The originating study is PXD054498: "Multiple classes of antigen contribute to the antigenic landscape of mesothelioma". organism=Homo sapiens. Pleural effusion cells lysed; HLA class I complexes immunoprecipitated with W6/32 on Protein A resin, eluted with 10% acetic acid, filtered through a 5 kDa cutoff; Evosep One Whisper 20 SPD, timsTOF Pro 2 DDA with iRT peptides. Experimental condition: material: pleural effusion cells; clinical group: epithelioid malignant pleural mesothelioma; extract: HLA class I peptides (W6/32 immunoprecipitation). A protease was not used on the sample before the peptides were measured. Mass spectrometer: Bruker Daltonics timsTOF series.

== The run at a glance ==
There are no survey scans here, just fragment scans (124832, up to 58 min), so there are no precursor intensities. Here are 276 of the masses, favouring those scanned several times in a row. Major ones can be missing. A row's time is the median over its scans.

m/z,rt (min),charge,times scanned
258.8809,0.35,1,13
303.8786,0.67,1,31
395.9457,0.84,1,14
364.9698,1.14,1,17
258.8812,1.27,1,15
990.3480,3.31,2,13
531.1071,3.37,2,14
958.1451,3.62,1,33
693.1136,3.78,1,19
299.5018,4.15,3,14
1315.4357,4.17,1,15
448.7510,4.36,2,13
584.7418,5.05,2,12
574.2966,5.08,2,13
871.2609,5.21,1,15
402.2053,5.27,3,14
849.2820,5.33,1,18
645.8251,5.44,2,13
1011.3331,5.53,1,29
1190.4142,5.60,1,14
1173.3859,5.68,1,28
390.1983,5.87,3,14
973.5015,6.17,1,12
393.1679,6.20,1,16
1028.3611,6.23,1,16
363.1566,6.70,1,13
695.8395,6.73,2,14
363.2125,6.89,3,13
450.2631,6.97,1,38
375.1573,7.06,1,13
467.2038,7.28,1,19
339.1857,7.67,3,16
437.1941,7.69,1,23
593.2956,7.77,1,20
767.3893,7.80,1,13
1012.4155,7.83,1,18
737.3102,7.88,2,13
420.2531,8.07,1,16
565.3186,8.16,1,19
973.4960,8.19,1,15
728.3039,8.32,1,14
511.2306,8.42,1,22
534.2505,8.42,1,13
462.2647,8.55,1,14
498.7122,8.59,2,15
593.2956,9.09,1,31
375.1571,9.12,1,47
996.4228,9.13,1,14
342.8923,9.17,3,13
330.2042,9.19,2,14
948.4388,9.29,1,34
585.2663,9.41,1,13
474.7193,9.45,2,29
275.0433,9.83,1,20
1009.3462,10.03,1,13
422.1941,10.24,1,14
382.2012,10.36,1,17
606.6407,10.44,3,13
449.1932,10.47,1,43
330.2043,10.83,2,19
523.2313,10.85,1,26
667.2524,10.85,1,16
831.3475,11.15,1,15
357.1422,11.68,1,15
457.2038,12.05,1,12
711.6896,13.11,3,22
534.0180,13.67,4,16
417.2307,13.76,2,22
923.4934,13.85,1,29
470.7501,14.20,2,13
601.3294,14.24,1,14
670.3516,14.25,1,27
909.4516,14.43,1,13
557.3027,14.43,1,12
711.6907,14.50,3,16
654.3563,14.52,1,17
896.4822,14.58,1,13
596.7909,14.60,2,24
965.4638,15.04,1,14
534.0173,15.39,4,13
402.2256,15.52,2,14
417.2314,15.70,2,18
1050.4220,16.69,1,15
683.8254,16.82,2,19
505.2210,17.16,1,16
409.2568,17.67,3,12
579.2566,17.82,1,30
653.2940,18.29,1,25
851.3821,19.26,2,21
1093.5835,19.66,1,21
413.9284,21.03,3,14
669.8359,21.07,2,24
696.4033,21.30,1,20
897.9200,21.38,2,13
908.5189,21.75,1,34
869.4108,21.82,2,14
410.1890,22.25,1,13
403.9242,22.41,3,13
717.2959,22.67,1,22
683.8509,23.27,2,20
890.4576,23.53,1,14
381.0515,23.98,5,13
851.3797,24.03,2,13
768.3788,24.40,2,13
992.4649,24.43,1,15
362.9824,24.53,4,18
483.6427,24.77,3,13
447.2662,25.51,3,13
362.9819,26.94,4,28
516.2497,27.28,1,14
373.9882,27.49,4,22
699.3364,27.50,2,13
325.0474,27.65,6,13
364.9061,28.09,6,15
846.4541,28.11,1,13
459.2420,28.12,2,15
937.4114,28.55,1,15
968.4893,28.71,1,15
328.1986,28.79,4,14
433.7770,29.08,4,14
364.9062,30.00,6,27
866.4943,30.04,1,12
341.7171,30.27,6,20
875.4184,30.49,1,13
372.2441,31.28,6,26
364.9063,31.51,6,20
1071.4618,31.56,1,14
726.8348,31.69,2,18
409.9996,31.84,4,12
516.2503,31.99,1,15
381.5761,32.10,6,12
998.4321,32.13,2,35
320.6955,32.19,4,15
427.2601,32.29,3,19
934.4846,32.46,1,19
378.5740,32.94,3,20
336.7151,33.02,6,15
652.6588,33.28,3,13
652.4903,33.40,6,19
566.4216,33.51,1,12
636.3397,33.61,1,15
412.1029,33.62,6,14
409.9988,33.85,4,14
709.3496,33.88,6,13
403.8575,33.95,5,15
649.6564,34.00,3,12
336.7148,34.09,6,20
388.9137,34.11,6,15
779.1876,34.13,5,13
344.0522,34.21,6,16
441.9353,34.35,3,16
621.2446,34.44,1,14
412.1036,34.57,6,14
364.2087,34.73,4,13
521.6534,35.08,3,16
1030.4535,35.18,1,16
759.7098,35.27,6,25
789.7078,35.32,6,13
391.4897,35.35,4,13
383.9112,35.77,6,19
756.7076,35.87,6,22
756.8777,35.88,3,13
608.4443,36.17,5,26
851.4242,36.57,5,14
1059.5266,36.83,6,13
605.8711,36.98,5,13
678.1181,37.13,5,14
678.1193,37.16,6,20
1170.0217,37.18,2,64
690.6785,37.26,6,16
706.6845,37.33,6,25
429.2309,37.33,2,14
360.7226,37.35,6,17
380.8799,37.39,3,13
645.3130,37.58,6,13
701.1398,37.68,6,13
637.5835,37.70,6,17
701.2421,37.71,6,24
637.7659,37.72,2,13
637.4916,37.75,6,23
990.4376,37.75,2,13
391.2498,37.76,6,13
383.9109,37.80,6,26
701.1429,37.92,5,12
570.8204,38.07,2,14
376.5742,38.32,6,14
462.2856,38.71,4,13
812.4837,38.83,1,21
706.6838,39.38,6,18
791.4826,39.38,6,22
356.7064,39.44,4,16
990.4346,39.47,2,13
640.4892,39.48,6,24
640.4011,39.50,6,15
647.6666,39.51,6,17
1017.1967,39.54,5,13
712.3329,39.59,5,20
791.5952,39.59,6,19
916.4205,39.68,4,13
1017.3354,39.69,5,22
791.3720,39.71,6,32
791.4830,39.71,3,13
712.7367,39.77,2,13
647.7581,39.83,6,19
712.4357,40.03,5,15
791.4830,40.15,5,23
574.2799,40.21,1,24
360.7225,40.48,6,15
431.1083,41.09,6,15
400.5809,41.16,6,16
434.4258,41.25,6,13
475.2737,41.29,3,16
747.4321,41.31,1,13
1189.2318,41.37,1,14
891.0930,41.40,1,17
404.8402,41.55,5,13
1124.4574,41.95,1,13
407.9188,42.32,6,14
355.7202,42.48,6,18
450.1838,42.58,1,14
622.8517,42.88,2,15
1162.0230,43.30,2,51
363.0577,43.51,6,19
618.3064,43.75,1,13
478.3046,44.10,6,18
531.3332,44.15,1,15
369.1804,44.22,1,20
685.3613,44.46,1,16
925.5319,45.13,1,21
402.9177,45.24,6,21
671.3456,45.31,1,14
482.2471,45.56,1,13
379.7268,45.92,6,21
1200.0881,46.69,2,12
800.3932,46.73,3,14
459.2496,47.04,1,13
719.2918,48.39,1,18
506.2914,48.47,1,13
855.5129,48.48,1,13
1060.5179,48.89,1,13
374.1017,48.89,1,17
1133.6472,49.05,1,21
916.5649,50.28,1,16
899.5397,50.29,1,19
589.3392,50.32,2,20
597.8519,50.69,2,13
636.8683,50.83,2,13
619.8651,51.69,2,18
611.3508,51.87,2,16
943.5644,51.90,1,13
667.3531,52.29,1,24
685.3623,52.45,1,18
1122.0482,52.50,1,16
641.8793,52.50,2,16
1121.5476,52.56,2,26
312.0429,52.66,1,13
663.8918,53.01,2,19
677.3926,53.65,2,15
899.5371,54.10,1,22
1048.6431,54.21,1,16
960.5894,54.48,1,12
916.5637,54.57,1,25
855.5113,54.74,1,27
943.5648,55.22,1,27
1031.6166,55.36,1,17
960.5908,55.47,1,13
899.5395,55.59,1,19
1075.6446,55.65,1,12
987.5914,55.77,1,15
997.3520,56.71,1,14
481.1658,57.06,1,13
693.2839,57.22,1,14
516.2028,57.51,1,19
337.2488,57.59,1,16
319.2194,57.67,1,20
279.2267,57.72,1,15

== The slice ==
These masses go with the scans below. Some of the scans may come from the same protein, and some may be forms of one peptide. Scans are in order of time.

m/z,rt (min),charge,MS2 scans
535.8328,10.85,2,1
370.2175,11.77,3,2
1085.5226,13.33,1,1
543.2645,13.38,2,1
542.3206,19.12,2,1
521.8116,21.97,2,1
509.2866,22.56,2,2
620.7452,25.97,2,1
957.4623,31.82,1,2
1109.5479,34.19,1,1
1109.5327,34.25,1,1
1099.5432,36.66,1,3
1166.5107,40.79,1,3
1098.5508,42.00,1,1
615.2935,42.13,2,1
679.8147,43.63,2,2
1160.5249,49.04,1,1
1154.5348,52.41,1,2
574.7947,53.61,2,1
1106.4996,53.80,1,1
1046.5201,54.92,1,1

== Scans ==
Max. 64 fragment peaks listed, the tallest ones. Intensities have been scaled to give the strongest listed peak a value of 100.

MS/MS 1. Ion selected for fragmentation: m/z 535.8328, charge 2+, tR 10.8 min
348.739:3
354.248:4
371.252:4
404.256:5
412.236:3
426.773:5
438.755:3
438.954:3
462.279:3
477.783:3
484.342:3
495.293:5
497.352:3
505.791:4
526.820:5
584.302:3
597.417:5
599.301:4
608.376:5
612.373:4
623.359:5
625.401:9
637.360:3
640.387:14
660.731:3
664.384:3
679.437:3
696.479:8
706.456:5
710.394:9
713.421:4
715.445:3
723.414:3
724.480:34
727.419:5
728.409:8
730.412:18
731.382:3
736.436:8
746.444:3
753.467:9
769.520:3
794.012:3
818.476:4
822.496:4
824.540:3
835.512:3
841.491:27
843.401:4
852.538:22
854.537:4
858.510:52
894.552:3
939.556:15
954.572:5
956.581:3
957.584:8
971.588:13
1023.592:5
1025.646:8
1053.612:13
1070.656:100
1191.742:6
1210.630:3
Match: VLKRQVQSL
Match probability: 99%
Alternative assignments: none close
From: SWI/SNF-related matrix-associated actin-dependent regulator of chromatin subfamily E member 1 (SMARCE1, Q969G3)
Peak annotations: y6 (730.412), y7 +K (858.510), y8 +L (971.588), b4 (497.352), b5 +Q (625.401), b6 +V (724.480), b7 +Q (852.538), b7++ (426.773), b8 +S (939.556), y7-NH3 (841.491), y8-NH3 (954.572), y8-NH3++ (477.783), b5-NH3 (608.376), b6-H2O (706.456), b7-NH3 (835.512), a5 (597.417), a6 (696.479), a7 (824.540), p-H2O++ (526.820), p (1070.656)

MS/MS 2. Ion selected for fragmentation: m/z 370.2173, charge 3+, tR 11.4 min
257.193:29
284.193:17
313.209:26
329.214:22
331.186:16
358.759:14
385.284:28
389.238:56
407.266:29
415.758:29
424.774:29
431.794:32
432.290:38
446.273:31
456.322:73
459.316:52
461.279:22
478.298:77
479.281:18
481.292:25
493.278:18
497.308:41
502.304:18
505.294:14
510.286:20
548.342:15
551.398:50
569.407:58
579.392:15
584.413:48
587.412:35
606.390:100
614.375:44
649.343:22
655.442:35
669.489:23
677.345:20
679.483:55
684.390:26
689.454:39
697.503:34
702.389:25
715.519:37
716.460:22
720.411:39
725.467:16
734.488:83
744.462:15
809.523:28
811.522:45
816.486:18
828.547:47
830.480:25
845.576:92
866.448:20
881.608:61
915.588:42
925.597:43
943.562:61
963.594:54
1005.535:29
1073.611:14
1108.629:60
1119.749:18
Match: DMKKKAKLF
Match probability: 99%
Alternative assignments: none close
From: Actin-binding LIM protein 1 (ABLIM1, O14639)
Peak annotations: y3 +KLF (407.266), y4 +A (478.298), y5 +K (606.390), y6 +K (734.488), y7++ +K (431.794), y8++ +M (497.308), b6 (702.389), b7 +K (830.480), b8 +L (943.562), y4-NH3 (461.279), b6-H2O (684.390), p (1108.629), int(KKK) (385.284), int(KKKA) (456.322)

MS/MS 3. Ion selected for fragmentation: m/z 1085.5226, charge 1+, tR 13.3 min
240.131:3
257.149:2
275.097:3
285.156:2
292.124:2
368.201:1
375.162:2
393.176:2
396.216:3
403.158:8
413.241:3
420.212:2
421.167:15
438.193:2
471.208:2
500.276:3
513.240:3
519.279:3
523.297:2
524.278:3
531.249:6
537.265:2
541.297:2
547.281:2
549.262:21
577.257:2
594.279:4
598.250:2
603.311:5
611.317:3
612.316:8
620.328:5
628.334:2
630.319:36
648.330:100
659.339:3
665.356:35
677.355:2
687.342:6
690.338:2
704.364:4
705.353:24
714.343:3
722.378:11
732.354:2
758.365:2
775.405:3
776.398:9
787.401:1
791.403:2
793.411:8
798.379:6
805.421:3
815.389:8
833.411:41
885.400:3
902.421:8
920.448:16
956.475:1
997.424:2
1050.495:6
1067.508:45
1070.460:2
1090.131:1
Match: EYQKVGQSF
Match probability: 99%
Alternative assignments: none close
From: Sorting nexin-18 (SNX18, Q96RF0)
Peak annotations: y4 (438.193), y5 +V (537.265), y6 +K (665.356), y7 +Q (793.411), y8 +Y (956.475), b3 +EYQ (421.167), b4 +K (549.262), b5 +V (648.330), b6 +G (705.353), b7 +Q (833.411), b8 +S (920.448), y7-H2O (775.405), y7-NH3 (776.398), b4-H2O (531.249), b5-H2O (630.319), b6-H2O (687.342), b7-H2O (815.389), b8-H2O (902.421), a3 (393.176), a5 (620.328), a6 (677.355), a7 (805.421), p-H2O (1067.508), int(VGQ) (285.156), int(YQ) (292.124), int(QKVG) (413.241)

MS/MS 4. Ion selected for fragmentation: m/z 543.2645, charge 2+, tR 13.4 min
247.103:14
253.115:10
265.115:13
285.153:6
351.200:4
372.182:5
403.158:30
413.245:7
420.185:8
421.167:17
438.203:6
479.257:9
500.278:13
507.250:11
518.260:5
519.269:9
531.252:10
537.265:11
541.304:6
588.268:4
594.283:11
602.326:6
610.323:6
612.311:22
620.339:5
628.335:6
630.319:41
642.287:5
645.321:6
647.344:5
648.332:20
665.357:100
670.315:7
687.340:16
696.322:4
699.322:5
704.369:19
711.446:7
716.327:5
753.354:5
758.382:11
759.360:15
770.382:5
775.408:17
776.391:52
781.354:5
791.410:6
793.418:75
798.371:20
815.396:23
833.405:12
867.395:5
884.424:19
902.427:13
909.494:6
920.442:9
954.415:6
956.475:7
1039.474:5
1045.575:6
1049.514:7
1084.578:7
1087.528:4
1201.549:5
Same neutral mass as scan 3, at another charge and at about the same time. Shared peaks include that scan's b5, b7, b8, y4, y5, y6, y7 and y8.
Match: EYQKVGQSF
Match probability: 99%
Alternative assignments: none close
From: Sorting nexin-18 (SNX18, Q96RF0)
Peak annotations: y2 +SF (253.115), y4 +GQ (438.203), y5 +V (537.265), y6 +K (665.357), y7 +Q (793.418), y8 +Y (956.475), b3 +EYQ (421.167), b5 +KV (648.332), b7 +GQ (833.405), b8 +S (920.442), y4-H2O (420.185), y6-H2O (647.344), y7-H2O (775.408), y7-NH3 (776.391), b3-H2O (403.158), b4-H2O (531.252), b5-H2O (630.319), b6-H2O (687.340), b7-H2O (815.396), b8-H2O (902.427), a2 (265.115), a5 (620.339), int(VGQ) (285.153), int(VGQS) (372.182), int(QKVG) (413.245)

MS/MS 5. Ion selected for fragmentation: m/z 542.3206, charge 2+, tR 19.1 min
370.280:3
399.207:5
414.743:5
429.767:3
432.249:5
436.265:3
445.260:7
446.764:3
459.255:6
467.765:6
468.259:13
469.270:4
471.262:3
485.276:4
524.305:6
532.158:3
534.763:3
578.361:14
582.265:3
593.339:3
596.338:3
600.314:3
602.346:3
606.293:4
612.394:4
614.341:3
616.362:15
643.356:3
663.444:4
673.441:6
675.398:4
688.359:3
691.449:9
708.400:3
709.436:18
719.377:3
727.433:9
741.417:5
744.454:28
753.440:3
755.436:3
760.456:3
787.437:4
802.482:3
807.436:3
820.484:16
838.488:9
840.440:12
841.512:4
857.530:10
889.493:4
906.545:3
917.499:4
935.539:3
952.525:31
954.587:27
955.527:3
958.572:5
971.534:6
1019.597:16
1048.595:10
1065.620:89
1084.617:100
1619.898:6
Match: EPLKKLENL
Match probability: 99%
Alternative assignments: none close
From: Acidic leucine-rich nuclear phosphoprotein 32 family member A (ANP32A, P39687) (or a close relative)
Peak annotations: y5 (616.362), y6 +K (744.454), y7 +L (857.530), y8 +P (954.587), b6 (709.436), b7 +E (838.488), b8 +N (952.525), y6-NH3 (727.433), y8-NH3++ (469.270), b5-H2O (578.361), b6-H2O (691.449), b7-H2O (820.484), b8-NH3 (935.539), b8-H2O++ (467.765), b8-NH3++ (468.259), int(LKK) (370.280)

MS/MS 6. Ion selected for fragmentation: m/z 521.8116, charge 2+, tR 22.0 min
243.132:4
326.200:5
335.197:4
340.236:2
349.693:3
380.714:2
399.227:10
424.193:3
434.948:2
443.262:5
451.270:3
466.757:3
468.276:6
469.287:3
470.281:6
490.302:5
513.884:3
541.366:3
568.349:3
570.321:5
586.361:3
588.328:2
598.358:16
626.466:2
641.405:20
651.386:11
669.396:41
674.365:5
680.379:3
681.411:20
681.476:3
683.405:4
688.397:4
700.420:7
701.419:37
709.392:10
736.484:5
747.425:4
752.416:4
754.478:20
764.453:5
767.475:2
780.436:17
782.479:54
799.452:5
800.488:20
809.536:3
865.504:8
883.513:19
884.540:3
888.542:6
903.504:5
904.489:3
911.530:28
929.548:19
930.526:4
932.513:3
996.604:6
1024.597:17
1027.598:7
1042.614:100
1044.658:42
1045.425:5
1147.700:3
Match: ELRAKALEL
Match probability: 99%
Alternative assignments: none close
From: Apolipoprotein L6 (APOL6, Q9BWW8)
Peak annotations: y7 (800.488), b2 +EL (243.132), b3 +R (399.227), b5 +AK (598.358), b6 +A (669.396), b6++ (335.197), b7 +L (782.479), b8 +E (911.530), b6-H2O (651.386), b6-H2O++ (326.200), b7-H2O (764.453), a6 (641.405), a7 (754.478), a8 (883.513), p (1042.614)

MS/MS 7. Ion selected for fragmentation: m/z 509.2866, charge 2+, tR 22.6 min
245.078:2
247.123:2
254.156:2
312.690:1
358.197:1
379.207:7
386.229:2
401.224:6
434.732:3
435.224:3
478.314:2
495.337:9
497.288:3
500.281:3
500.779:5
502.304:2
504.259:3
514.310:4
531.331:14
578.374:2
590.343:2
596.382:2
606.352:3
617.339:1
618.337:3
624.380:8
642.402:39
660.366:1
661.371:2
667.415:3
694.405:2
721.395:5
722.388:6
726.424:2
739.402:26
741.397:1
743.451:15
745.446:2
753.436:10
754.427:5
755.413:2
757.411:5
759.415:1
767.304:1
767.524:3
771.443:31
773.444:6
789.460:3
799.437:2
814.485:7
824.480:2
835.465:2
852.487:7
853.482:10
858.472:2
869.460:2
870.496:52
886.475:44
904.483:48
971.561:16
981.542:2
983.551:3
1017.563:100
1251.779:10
Match: FPRLKEDL
Match probability: 99%
Alternative assignments: none close
From: Apolipoprotein L6 (APOL6, Q9BWW8)
Peak annotations: y2 +DL (247.123), y4 +KE (504.259), y5 +L (617.339), y6 +R (773.444), y7 +P (870.496), b3 +FPR (401.224), b4 +L (514.310), b5 +K (642.402), b6 +E (771.443), b6++ (386.229), b7 +D (886.475), y7-H2O (852.487), y7-NH3 (853.482), b4-NH3 (497.288), b5-H2O (624.380), b6-H2O (753.436), b6-NH3 (754.427), b7-NH3 (869.460), b7-H2O++ (434.732), b7-NH3++ (435.224), a6 (743.451), a7 (858.472), p-H2O++ (500.281), p-NH3++ (500.779), p (1017.563), int(ED) (245.078), int(PR) (254.156), int(PRLK) (495.337), int(PRLKED) (739.402)

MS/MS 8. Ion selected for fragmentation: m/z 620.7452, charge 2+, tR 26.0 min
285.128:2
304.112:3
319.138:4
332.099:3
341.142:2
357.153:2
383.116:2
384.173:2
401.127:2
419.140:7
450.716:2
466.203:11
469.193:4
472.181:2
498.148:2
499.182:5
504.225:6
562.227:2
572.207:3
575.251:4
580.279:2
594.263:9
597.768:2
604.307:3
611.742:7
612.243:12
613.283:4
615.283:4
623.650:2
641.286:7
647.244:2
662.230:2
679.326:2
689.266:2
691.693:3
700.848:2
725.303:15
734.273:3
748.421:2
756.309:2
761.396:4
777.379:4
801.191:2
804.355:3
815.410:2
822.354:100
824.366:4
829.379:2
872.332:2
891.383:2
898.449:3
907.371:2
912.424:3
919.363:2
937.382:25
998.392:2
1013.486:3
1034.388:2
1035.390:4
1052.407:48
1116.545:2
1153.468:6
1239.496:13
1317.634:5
Match: STDDPMQFHY
Match probability: 99%
Alternative assignments: none close
From: AMP deaminase 3 (AMPD3, Q01432)
Peak annotations: y2 +HY (319.138), y3 +F (466.203), y4 +Q (594.263), y5 +M (725.303), y6 +P (822.354), y7 +D (937.382), y7++ (469.193), y8 +D (1052.407), b3 +STD (304.112), b4 +D (419.140), y7-H2O (919.363), y8-H2O (1034.388), y8-NH3 (1035.390), b4-H2O (401.127), p-H2O++ (611.742), int(FH) (285.128), int(PMQ) (357.153), int(DPMQ) (472.181), int(PMQF) (504.225), int(PMQFH) (641.286)

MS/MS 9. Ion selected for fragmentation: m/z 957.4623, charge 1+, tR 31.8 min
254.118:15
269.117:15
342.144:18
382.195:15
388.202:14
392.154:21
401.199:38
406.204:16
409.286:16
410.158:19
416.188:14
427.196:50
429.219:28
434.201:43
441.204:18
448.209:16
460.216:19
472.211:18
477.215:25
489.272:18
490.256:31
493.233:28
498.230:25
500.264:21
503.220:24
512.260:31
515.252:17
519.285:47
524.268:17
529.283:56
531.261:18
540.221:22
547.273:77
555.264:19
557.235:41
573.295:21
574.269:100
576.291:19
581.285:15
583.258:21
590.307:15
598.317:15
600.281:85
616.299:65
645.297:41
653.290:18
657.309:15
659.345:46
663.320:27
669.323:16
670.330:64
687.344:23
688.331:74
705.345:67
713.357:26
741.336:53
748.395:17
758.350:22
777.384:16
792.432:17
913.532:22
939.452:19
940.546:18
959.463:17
Match: GTQFLSAAY
Match probability: 90%
Alternative assignments: none close
From: Pre-mRNA-processing factor 17 (CDC40, O60508)
Peak annotations: y5 (524.268), b4 (434.201), b5 +L (547.273), b7 +SA (705.345), b4-H2O (416.188), b5-H2O (529.283), b6-H2O (616.299), b7-H2O (687.344), b7-NH3 (688.331), a4 (406.204), a5 (519.285), p-H2O (939.452)

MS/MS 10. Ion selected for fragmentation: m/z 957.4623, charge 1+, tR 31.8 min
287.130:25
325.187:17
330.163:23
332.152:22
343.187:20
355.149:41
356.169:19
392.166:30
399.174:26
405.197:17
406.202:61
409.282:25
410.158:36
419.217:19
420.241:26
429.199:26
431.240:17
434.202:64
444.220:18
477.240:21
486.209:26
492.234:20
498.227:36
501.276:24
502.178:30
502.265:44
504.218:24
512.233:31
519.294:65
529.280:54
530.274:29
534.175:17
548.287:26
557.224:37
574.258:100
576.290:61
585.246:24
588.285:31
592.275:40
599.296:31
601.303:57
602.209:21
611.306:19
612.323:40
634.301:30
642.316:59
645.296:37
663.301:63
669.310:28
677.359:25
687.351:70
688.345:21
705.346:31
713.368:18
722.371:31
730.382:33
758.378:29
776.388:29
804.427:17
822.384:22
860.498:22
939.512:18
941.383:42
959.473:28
Match: GTQFLSAAY
Match probability: 99%
Alternative assignments: none close
From: Pre-mRNA-processing factor 17 (CDC40, O60508)
Peak annotations: b3 +GTQ (287.130), b4 +F (434.202), b6 +LS (634.301), b7 +A (705.346), b8 +A (776.388), b5-H2O (529.280), b5-NH3 (530.274), b7-H2O (687.351), b7-NH3 (688.345), b8-H2O (758.378), a4 (406.202), a7 (677.359)

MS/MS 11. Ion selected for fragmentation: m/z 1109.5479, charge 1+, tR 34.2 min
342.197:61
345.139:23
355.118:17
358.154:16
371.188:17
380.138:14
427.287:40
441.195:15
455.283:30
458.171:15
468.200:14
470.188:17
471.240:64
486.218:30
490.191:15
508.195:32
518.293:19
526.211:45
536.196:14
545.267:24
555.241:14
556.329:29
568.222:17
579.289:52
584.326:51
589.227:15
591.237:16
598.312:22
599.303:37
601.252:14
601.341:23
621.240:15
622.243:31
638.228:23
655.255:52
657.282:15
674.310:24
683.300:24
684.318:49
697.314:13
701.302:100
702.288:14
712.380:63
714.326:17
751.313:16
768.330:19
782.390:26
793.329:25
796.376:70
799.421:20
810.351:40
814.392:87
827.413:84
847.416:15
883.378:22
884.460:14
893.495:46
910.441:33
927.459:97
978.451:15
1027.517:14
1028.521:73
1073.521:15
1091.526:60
Match: LLDIEQDTY
Match probability: 90%
Alternative assignments: none close
From: Syntaxin-binding protein 2 (STXBP2, Q15833)
Peak annotations: y4 (526.211), y5 +E (655.255), y6 +I (768.330), y7 +D (883.378), b3 +LLD (342.197), b4 +I (455.283), b5 +E (584.326), b6 +Q (712.380), b7 +D (827.413), y3-H2O (380.138), y4-H2O (508.195), y5-NH3 (638.228), y6-NH3 (751.313), y8-H2O (978.451), b8-H2O (910.441), a4 (427.287), a5 (556.329), a7 (799.421), p-H2O (1091.526), int(QDT) (345.139), int(DIE) (358.154), int(IEQ) (371.188), int(LDIE) (471.240), int(DIEQ) (486.218)

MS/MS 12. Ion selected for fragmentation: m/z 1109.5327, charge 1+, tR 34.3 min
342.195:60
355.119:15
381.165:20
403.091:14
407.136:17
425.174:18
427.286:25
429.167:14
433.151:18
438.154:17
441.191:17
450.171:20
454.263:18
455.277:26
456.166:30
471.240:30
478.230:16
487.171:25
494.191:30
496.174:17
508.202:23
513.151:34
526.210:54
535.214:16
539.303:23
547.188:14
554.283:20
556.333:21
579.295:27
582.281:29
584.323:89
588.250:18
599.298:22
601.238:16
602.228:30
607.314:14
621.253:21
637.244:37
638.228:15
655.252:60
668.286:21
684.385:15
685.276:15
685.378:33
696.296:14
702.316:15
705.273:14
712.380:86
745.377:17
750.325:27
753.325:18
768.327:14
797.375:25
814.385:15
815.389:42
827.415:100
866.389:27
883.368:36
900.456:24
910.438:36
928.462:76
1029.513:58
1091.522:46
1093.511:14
Same precursor as scan 11 and at about the same time. Recurring here: scan 11's b4, b5, b6, b7, y4, y5, y6 and y7.
Match: LLDIEQDTY
Match probability: 99%
Alternative assignments: none close
From: Syntaxin-binding protein 2 (STXBP2, Q15833)
Peak annotations: y4 (526.210), y5 +E (655.252), y6 +I (768.327), y7 +D (883.368), b3 +LLD (342.195), b4 +I (455.277), b5 +E (584.323), b6 +Q (712.380), b7 +D (827.415), b8 +T (928.462), y4-H2O (508.202), y5-H2O (637.244), y5-NH3 (638.228), y6-H2O (750.325), b8-H2O (910.438), a4 (427.286), a5 (556.333), a6 (684.385), a8 (900.456), p-H2O (1091.522), int(LDIE) (471.240)

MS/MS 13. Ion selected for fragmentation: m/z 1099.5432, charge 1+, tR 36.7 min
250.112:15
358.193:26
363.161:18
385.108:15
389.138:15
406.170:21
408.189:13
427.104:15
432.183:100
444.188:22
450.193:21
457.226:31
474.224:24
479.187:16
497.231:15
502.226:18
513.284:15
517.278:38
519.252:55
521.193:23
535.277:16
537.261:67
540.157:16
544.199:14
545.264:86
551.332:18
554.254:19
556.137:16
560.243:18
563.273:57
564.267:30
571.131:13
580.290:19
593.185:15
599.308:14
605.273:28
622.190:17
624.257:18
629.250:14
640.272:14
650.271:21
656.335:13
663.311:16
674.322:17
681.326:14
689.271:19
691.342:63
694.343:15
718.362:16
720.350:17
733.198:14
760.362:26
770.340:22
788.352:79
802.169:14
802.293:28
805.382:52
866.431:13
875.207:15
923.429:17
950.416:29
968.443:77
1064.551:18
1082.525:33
Match: AYQSIQNYL
Match probability: 99%
Alternative assignments: none close
From: ER degradation-enhancing alpha-mannosidase-like protein 1 (EDEM1, Q92611)
Peak annotations: y4 (537.261), b3 +AYQ (363.161), b4 +S (450.193), b5 +I (563.273), b6 +Q (691.342), b7 +N (805.382), b8 +Y (968.443), y4-H2O (519.252), y6-NH3 (720.350), b4-H2O (432.183), b5-H2O (545.264), b6-NH3 (674.322), b7-NH3 (788.352), b8-H2O (950.416), a5 (535.277), p-NH3 (1082.525), int(QNY) (406.170), b5 isotope (564.267)

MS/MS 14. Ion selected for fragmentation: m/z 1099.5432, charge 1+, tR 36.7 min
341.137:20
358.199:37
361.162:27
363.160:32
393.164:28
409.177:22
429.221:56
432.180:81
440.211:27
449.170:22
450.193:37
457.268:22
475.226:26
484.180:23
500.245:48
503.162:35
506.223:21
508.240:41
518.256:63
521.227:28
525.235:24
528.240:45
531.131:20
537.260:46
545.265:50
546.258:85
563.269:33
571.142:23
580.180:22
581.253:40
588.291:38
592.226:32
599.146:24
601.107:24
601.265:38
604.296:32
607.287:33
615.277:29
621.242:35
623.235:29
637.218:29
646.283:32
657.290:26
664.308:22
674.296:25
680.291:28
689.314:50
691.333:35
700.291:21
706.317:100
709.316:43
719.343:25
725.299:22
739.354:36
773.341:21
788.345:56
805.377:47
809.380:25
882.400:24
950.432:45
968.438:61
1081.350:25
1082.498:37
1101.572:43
The same precursor as scan 13 and at about the same time. The peaks in common include that scan's b3, b4, b5, b6, b7, b8 and y4.
Match: AYQSIQNYL
Match probability: 99%
Alternative assignments: none close
From: ER degradation-enhancing alpha-mannosidase-like protein 1 (EDEM1, Q92611)
Peak annotations: y4 (537.260), b3 +AYQ (363.160), b4 +S (450.193), b5 +I (563.269), b6 +Q (691.333), b7 +N (805.377), b8 +Y (968.438), b4-H2O (432.180), b5-H2O (545.265), b5-NH3 (546.258), b6-NH3 (674.296), b7-NH3 (788.345), b8-H2O (950.432), p-NH3 (1082.498)

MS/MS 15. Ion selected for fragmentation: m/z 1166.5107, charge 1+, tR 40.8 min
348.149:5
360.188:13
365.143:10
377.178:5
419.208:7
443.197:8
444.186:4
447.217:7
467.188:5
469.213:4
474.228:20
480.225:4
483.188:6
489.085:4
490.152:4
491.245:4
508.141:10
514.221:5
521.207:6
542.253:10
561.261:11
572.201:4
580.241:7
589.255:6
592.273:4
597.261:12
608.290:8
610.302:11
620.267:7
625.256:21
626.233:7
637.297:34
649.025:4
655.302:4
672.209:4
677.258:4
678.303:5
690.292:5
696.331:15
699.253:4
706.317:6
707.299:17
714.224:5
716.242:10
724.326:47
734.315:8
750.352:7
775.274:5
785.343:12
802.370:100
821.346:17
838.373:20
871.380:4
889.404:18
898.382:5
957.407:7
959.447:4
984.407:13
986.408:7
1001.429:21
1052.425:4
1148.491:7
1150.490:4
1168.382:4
Match: NYSPYVNYF
Match probability: 99%
Alternative assignments: none close
From: Probable C-mannosyltransferase DPY19L4 (DPY19L4, Q7Z388)
Peak annotations: y4 (542.253), y6 +PY (802.370), y7 +S (889.404), b3 +NYS (365.143), b5 +PY (625.256), b6 +V (724.326), b7 +N (838.373), b8 +Y (1001.429), y6-NH3 (785.343), b4-H2O (444.186), b6-H2O (706.317), b6-NH3 (707.299), b7-NH3 (821.346), b8-NH3 (984.407), a5 (597.261), a6 (696.331), p-H2O (1148.491), int(YSP) (348.149), int(PYV) (360.188), int(YVN) (377.178), int(SPYV) (447.217), int(PYVN) (474.228), int(PYVNY) (637.297)

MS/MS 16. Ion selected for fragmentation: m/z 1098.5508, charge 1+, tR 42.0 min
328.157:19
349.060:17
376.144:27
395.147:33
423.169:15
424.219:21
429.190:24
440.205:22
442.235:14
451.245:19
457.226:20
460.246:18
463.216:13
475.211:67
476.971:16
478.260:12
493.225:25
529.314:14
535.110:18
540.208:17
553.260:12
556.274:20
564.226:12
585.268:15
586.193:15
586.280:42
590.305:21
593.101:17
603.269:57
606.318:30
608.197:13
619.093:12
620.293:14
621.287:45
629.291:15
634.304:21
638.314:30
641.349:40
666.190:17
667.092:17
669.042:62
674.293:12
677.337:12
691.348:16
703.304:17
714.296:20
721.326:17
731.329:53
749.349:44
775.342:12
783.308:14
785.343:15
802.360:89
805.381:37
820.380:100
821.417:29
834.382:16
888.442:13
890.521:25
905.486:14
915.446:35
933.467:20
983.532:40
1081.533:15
Match: EYTVQQALF
Match probability: 90%
Alternative assignments: none close
From: A-kinase anchor protein 11 (AKAP11, Q9UKA4)
Peak annotations: y4 (478.260), y5 +Q (606.318), b4 (493.225), b5 +Q (621.287), b6 +Q (749.349), b7 +A (820.380), b8 +L (933.467), y4-H2O (460.246), b4-H2O (475.211), b5-H2O (603.269), b6-H2O (731.329), b7-H2O (802.360), b8-H2O (915.446), p-NH3 (1081.533), int(QQA) (328.157)

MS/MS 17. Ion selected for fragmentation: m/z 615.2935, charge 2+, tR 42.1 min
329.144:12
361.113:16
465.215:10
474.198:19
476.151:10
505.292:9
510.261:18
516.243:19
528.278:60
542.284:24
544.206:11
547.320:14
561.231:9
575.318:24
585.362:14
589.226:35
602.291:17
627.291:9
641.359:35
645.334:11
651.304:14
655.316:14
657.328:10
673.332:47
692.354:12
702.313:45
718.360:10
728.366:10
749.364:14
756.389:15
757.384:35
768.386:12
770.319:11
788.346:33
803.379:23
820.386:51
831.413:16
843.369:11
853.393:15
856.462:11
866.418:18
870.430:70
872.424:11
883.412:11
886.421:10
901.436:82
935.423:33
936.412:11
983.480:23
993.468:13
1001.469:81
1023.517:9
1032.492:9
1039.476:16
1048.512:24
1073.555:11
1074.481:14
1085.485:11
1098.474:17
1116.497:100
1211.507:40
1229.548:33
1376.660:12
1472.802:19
Match: IDMNDIKAFY
Match probability: 99%
Alternative assignments: none close
From: Annexin A1 (ANXA1, P04083)
Peak annotations: y2 +FY (329.144), y4 +KA (528.278), y5 +I (641.359), y6 +D (756.389), y7 +N (870.430), y8 +M (1001.469), y9 +D (1116.497), b4 (474.198), b5 +D (589.226), b6 +I (702.313), b8 +KA (901.436), b9 +F (1048.512), y4-H2O (510.261), y7-NH3 (853.393), y9-H2O (1098.474), b9-NH3++ (516.243), a5 (561.231), int(DMN) (361.113)

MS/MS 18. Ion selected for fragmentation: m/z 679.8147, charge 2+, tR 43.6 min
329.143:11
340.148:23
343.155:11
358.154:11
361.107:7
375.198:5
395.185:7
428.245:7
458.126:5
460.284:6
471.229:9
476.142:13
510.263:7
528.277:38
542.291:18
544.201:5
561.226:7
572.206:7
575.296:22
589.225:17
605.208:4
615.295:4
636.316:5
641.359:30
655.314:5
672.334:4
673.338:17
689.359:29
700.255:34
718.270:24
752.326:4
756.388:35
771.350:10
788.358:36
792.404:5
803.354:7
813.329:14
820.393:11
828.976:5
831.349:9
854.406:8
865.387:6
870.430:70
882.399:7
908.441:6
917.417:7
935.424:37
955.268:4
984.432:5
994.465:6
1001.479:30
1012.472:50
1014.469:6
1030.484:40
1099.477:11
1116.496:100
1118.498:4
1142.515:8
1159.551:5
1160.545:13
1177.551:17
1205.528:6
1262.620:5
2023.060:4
Compared with scan 17, the neutral mass is about 129.04 Da heavier. Shared peaks include scan 17's y2, y4, y5, y6, y7, y8 and y9. Moved by the same mass: scan 17's b5 to 718.270 (b6 here), b6 to 831.349 (b7 here), b8 to 1030.484 (b9 here), b9 to 1177.551 (b10 here).
Match: EIDMNDIKAFY
Match probability: 99%
Alternative assignments: none close
From: Annexin A1 (ANXA1, P04083)
Peak annotations: y2 +FY (329.143), y4 +KA (528.277), y5 +I (641.359), y6 +D (756.388), y7 +N (870.430), y8 +M (1001.479), y9 +D (1116.496), y10++ +I (615.295), b3 +EID (358.154), b6 +MND (718.270), b7 +I (831.349), b9 +KA (1030.484), b10 +F (1177.551), y4-H2O (510.263), y8-NH3 (984.432), y9-NH3 (1099.477), b3-H2O (340.148), b6-H2O (700.255), b7-H2O (813.329), b8-H2O++ (471.229), b9-H2O (1012.472), b10-H2O (1159.551), a7 (803.354), int(NDI) (343.155), int(DIKA) (428.245), int(IKAF) (460.284), int(DMND) (476.142)

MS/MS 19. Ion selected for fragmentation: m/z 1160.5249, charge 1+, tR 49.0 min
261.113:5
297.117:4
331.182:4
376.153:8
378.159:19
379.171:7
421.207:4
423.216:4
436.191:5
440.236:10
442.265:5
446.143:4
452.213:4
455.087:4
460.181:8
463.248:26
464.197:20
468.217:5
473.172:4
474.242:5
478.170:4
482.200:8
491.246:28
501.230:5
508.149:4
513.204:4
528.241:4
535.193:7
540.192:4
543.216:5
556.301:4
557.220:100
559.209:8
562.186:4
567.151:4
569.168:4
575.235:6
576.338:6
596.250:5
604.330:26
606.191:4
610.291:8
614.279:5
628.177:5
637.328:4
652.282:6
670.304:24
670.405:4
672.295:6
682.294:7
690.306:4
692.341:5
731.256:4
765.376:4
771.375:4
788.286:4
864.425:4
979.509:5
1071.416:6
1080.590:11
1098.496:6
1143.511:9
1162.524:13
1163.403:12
Match: YVDILPYDY
Match probability: 90%
Alternative assignments: none close
From: Receptor-type tyrosine-protein phosphatase C (PTPRC, P08575)
Peak annotations: y2 +DY (297.117), y3 +Y (460.181), y4 +P (557.220), y5 +L (670.304), b3 +YVD (378.159), b4 +I (491.246), b5 +L (604.330), b7 +PY (864.425), b8 +D (979.509), y5-H2O (652.282), y6-H2O (765.376), a4 (463.248), a5 (576.338), p-NH3 (1143.511), int(PYD) (376.153)

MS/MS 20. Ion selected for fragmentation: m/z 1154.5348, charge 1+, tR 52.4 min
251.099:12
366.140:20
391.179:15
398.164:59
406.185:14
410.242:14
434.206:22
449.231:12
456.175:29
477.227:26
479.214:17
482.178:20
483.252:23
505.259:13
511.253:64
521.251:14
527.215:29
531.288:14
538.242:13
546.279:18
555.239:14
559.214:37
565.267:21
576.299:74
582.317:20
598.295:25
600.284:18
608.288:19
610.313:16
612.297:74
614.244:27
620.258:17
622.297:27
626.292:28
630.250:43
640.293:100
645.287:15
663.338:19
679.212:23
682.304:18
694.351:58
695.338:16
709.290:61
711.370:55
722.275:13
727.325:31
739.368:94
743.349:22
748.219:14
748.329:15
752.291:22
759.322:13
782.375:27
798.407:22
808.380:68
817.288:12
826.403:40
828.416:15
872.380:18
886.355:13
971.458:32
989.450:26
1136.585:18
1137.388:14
Match: YYALEVSYF
Match probability: 99%
Alternative assignments: none close
From: COP9 signalosome complex subunit 5 (COPS5, Q92905)
Peak annotations: y7 (828.416), b3 +YYA (398.164), b4 +L (511.253), b5 +E (640.293), b6 +V (739.368), b7 +S (826.403), b8 +Y (989.450), y5-H2O (626.292), b5-H2O (622.297), b7-H2O (808.380), b8-H2O (971.458), a4 (483.252), a5 (612.297), a6 (711.370), a7 (798.407), int(YALE) (477.227), int(EVSY) (479.214)

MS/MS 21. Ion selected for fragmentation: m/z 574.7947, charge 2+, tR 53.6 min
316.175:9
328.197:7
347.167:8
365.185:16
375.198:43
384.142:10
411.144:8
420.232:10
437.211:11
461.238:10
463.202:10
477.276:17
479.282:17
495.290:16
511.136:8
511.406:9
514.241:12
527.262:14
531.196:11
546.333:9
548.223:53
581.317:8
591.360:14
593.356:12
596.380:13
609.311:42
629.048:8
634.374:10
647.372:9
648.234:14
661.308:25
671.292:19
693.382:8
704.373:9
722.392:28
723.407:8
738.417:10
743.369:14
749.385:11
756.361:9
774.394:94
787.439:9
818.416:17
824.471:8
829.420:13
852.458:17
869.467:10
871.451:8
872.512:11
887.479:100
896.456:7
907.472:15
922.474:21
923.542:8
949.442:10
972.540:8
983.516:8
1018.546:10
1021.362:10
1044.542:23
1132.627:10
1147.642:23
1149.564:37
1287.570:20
Match: NFLLIHNMF
Match probability: 99%
Alternative assignments: none close
From: Chemerin-like receptor 1 (CMKLR1, Q99788)
Peak annotations: y4 (548.223), y5 +I (661.308), y6 +L (774.394), y7 +L (887.479), b3 +NFL (375.198), b6 +LIH (738.417), b7 +N (852.458), b8 +M (983.516), y4-NH3 (531.196), a7 (824.471), int(IHN) (365.185)

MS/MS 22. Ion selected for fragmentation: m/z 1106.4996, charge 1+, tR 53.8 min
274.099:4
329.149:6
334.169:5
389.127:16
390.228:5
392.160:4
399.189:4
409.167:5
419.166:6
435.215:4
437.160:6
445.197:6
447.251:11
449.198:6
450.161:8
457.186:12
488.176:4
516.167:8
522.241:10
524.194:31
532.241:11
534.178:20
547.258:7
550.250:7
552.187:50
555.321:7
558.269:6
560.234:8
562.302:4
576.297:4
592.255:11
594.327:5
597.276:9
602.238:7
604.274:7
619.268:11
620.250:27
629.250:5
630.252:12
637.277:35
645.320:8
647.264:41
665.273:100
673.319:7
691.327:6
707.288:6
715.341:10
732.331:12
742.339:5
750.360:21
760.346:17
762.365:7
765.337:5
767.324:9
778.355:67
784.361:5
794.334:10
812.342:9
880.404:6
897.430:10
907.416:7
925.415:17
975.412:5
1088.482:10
Match: DSEGYLLFY
Match probability: 99%
Alternative assignments: none close
From: Ubiquitin carboxyl-terminal hydrolase 27 (USP27X, A6NNY8) (or a close relative)
Peak annotations: y2 +FY (329.149), y4 +LL (555.321), b4 (389.127), b5 +Y (552.187), b6 +L (665.273), b7 +L (778.355), b8 +F (925.415), b5-H2O (534.178), b6-H2O (647.264), b7-H2O (760.346), b8-H2O (907.416), a5 (524.194), a6 (637.277), a7 (750.360), a8 (897.430), p-H2O (1088.482), int(SEG) (274.099), int(GYL) (334.169), int(SEGY) (437.160), int(GYLL) (447.251)

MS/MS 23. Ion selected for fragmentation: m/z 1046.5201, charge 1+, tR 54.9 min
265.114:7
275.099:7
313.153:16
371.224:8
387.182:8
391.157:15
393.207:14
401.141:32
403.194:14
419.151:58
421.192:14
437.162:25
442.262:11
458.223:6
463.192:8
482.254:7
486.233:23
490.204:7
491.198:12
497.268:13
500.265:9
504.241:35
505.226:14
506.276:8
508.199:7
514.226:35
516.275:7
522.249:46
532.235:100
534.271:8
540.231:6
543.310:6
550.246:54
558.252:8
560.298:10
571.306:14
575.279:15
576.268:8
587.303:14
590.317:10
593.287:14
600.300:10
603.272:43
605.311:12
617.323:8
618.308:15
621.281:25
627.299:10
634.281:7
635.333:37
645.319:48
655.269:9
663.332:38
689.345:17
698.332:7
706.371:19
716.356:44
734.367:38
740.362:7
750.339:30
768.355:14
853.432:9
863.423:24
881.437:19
Match: EYGSIIAFF
Match probability: 99%
Alternative assignments: none close
From: Nuclear pore complex protein Nup214 (NUP214, P35658)
Peak annotations: y2 +FF (313.153), y4 +IA (497.268), b4 (437.162), b5 +I (550.246), b6 +I (663.332), b7 +A (734.367), b8 +F (881.437), b4-H2O (419.151), b5-H2O (532.235), b6-H2O (645.319), b7-H2O (716.356), b8-H2O (863.423), a2 (265.114), a5 (522.249), a6 (635.333), a7 (706.371), a8 (853.432), int(GSII) (371.224)

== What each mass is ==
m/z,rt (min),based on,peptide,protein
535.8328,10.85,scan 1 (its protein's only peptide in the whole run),VLKRQVQSL,SMARCE1 (rests on one peptide)
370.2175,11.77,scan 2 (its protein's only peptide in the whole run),DMKKKAKLF,ABLIM1 (rests on one peptide)
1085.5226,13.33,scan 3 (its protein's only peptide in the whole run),EYQKVGQSF,SNX18 (rests on one peptide)
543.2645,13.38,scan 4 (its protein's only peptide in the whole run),EYQKVGQSF,SNX18 (rests on one peptide)
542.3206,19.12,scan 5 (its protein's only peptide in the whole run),EPLKKLENL,ANP32A (or a close relative) (rests on one peptide)
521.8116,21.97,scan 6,ELRAKALEL,APOL6
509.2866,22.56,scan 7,FPRLKEDL,APOL6
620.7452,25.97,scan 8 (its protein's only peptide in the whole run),STDDPMQFHY,AMPD3 (rests on one peptide)
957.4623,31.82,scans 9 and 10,GTQFLSAAY,CDC40
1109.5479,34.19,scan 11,LLDIEQDTY,STXBP2
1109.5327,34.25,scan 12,LLDIEQDTY,STXBP2
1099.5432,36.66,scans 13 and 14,AYQSIQNYL,EDEM1
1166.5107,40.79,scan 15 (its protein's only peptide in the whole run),NYSPYVNYF,DPY19L4 (rests on one peptide)
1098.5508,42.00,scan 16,EYTVQQALF,AKAP11
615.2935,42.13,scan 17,IDMNDIKAFY,ANXA1
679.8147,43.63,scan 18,EIDMNDIKAFY,ANXA1
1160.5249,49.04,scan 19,YVDILPYDY,PTPRC
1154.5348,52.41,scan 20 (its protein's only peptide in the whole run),YYALEVSYF,COPS5 (rests on one peptide)
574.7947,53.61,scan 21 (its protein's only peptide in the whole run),NFLLIHNMF,CMKLR1 (rests on one peptide)
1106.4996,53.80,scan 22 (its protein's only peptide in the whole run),DSEGYLLFY,USP27X (or a close relative) (rests on one peptide)
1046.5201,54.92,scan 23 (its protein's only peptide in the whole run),EYGSIIAFF,NUP214 (rests on one peptide)

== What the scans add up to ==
- Scans 6 and 7: 2 peptides of Apolipoprotein L6 (APOL6, Q9BWW8). These scans cover residues 46-53 and 270-278 of its 343 residues.
- Scans 17 and 18: 2 peptides of Annexin A1 (ANXA1, P04083). These scans cover residues 305-315 of its 346 residues.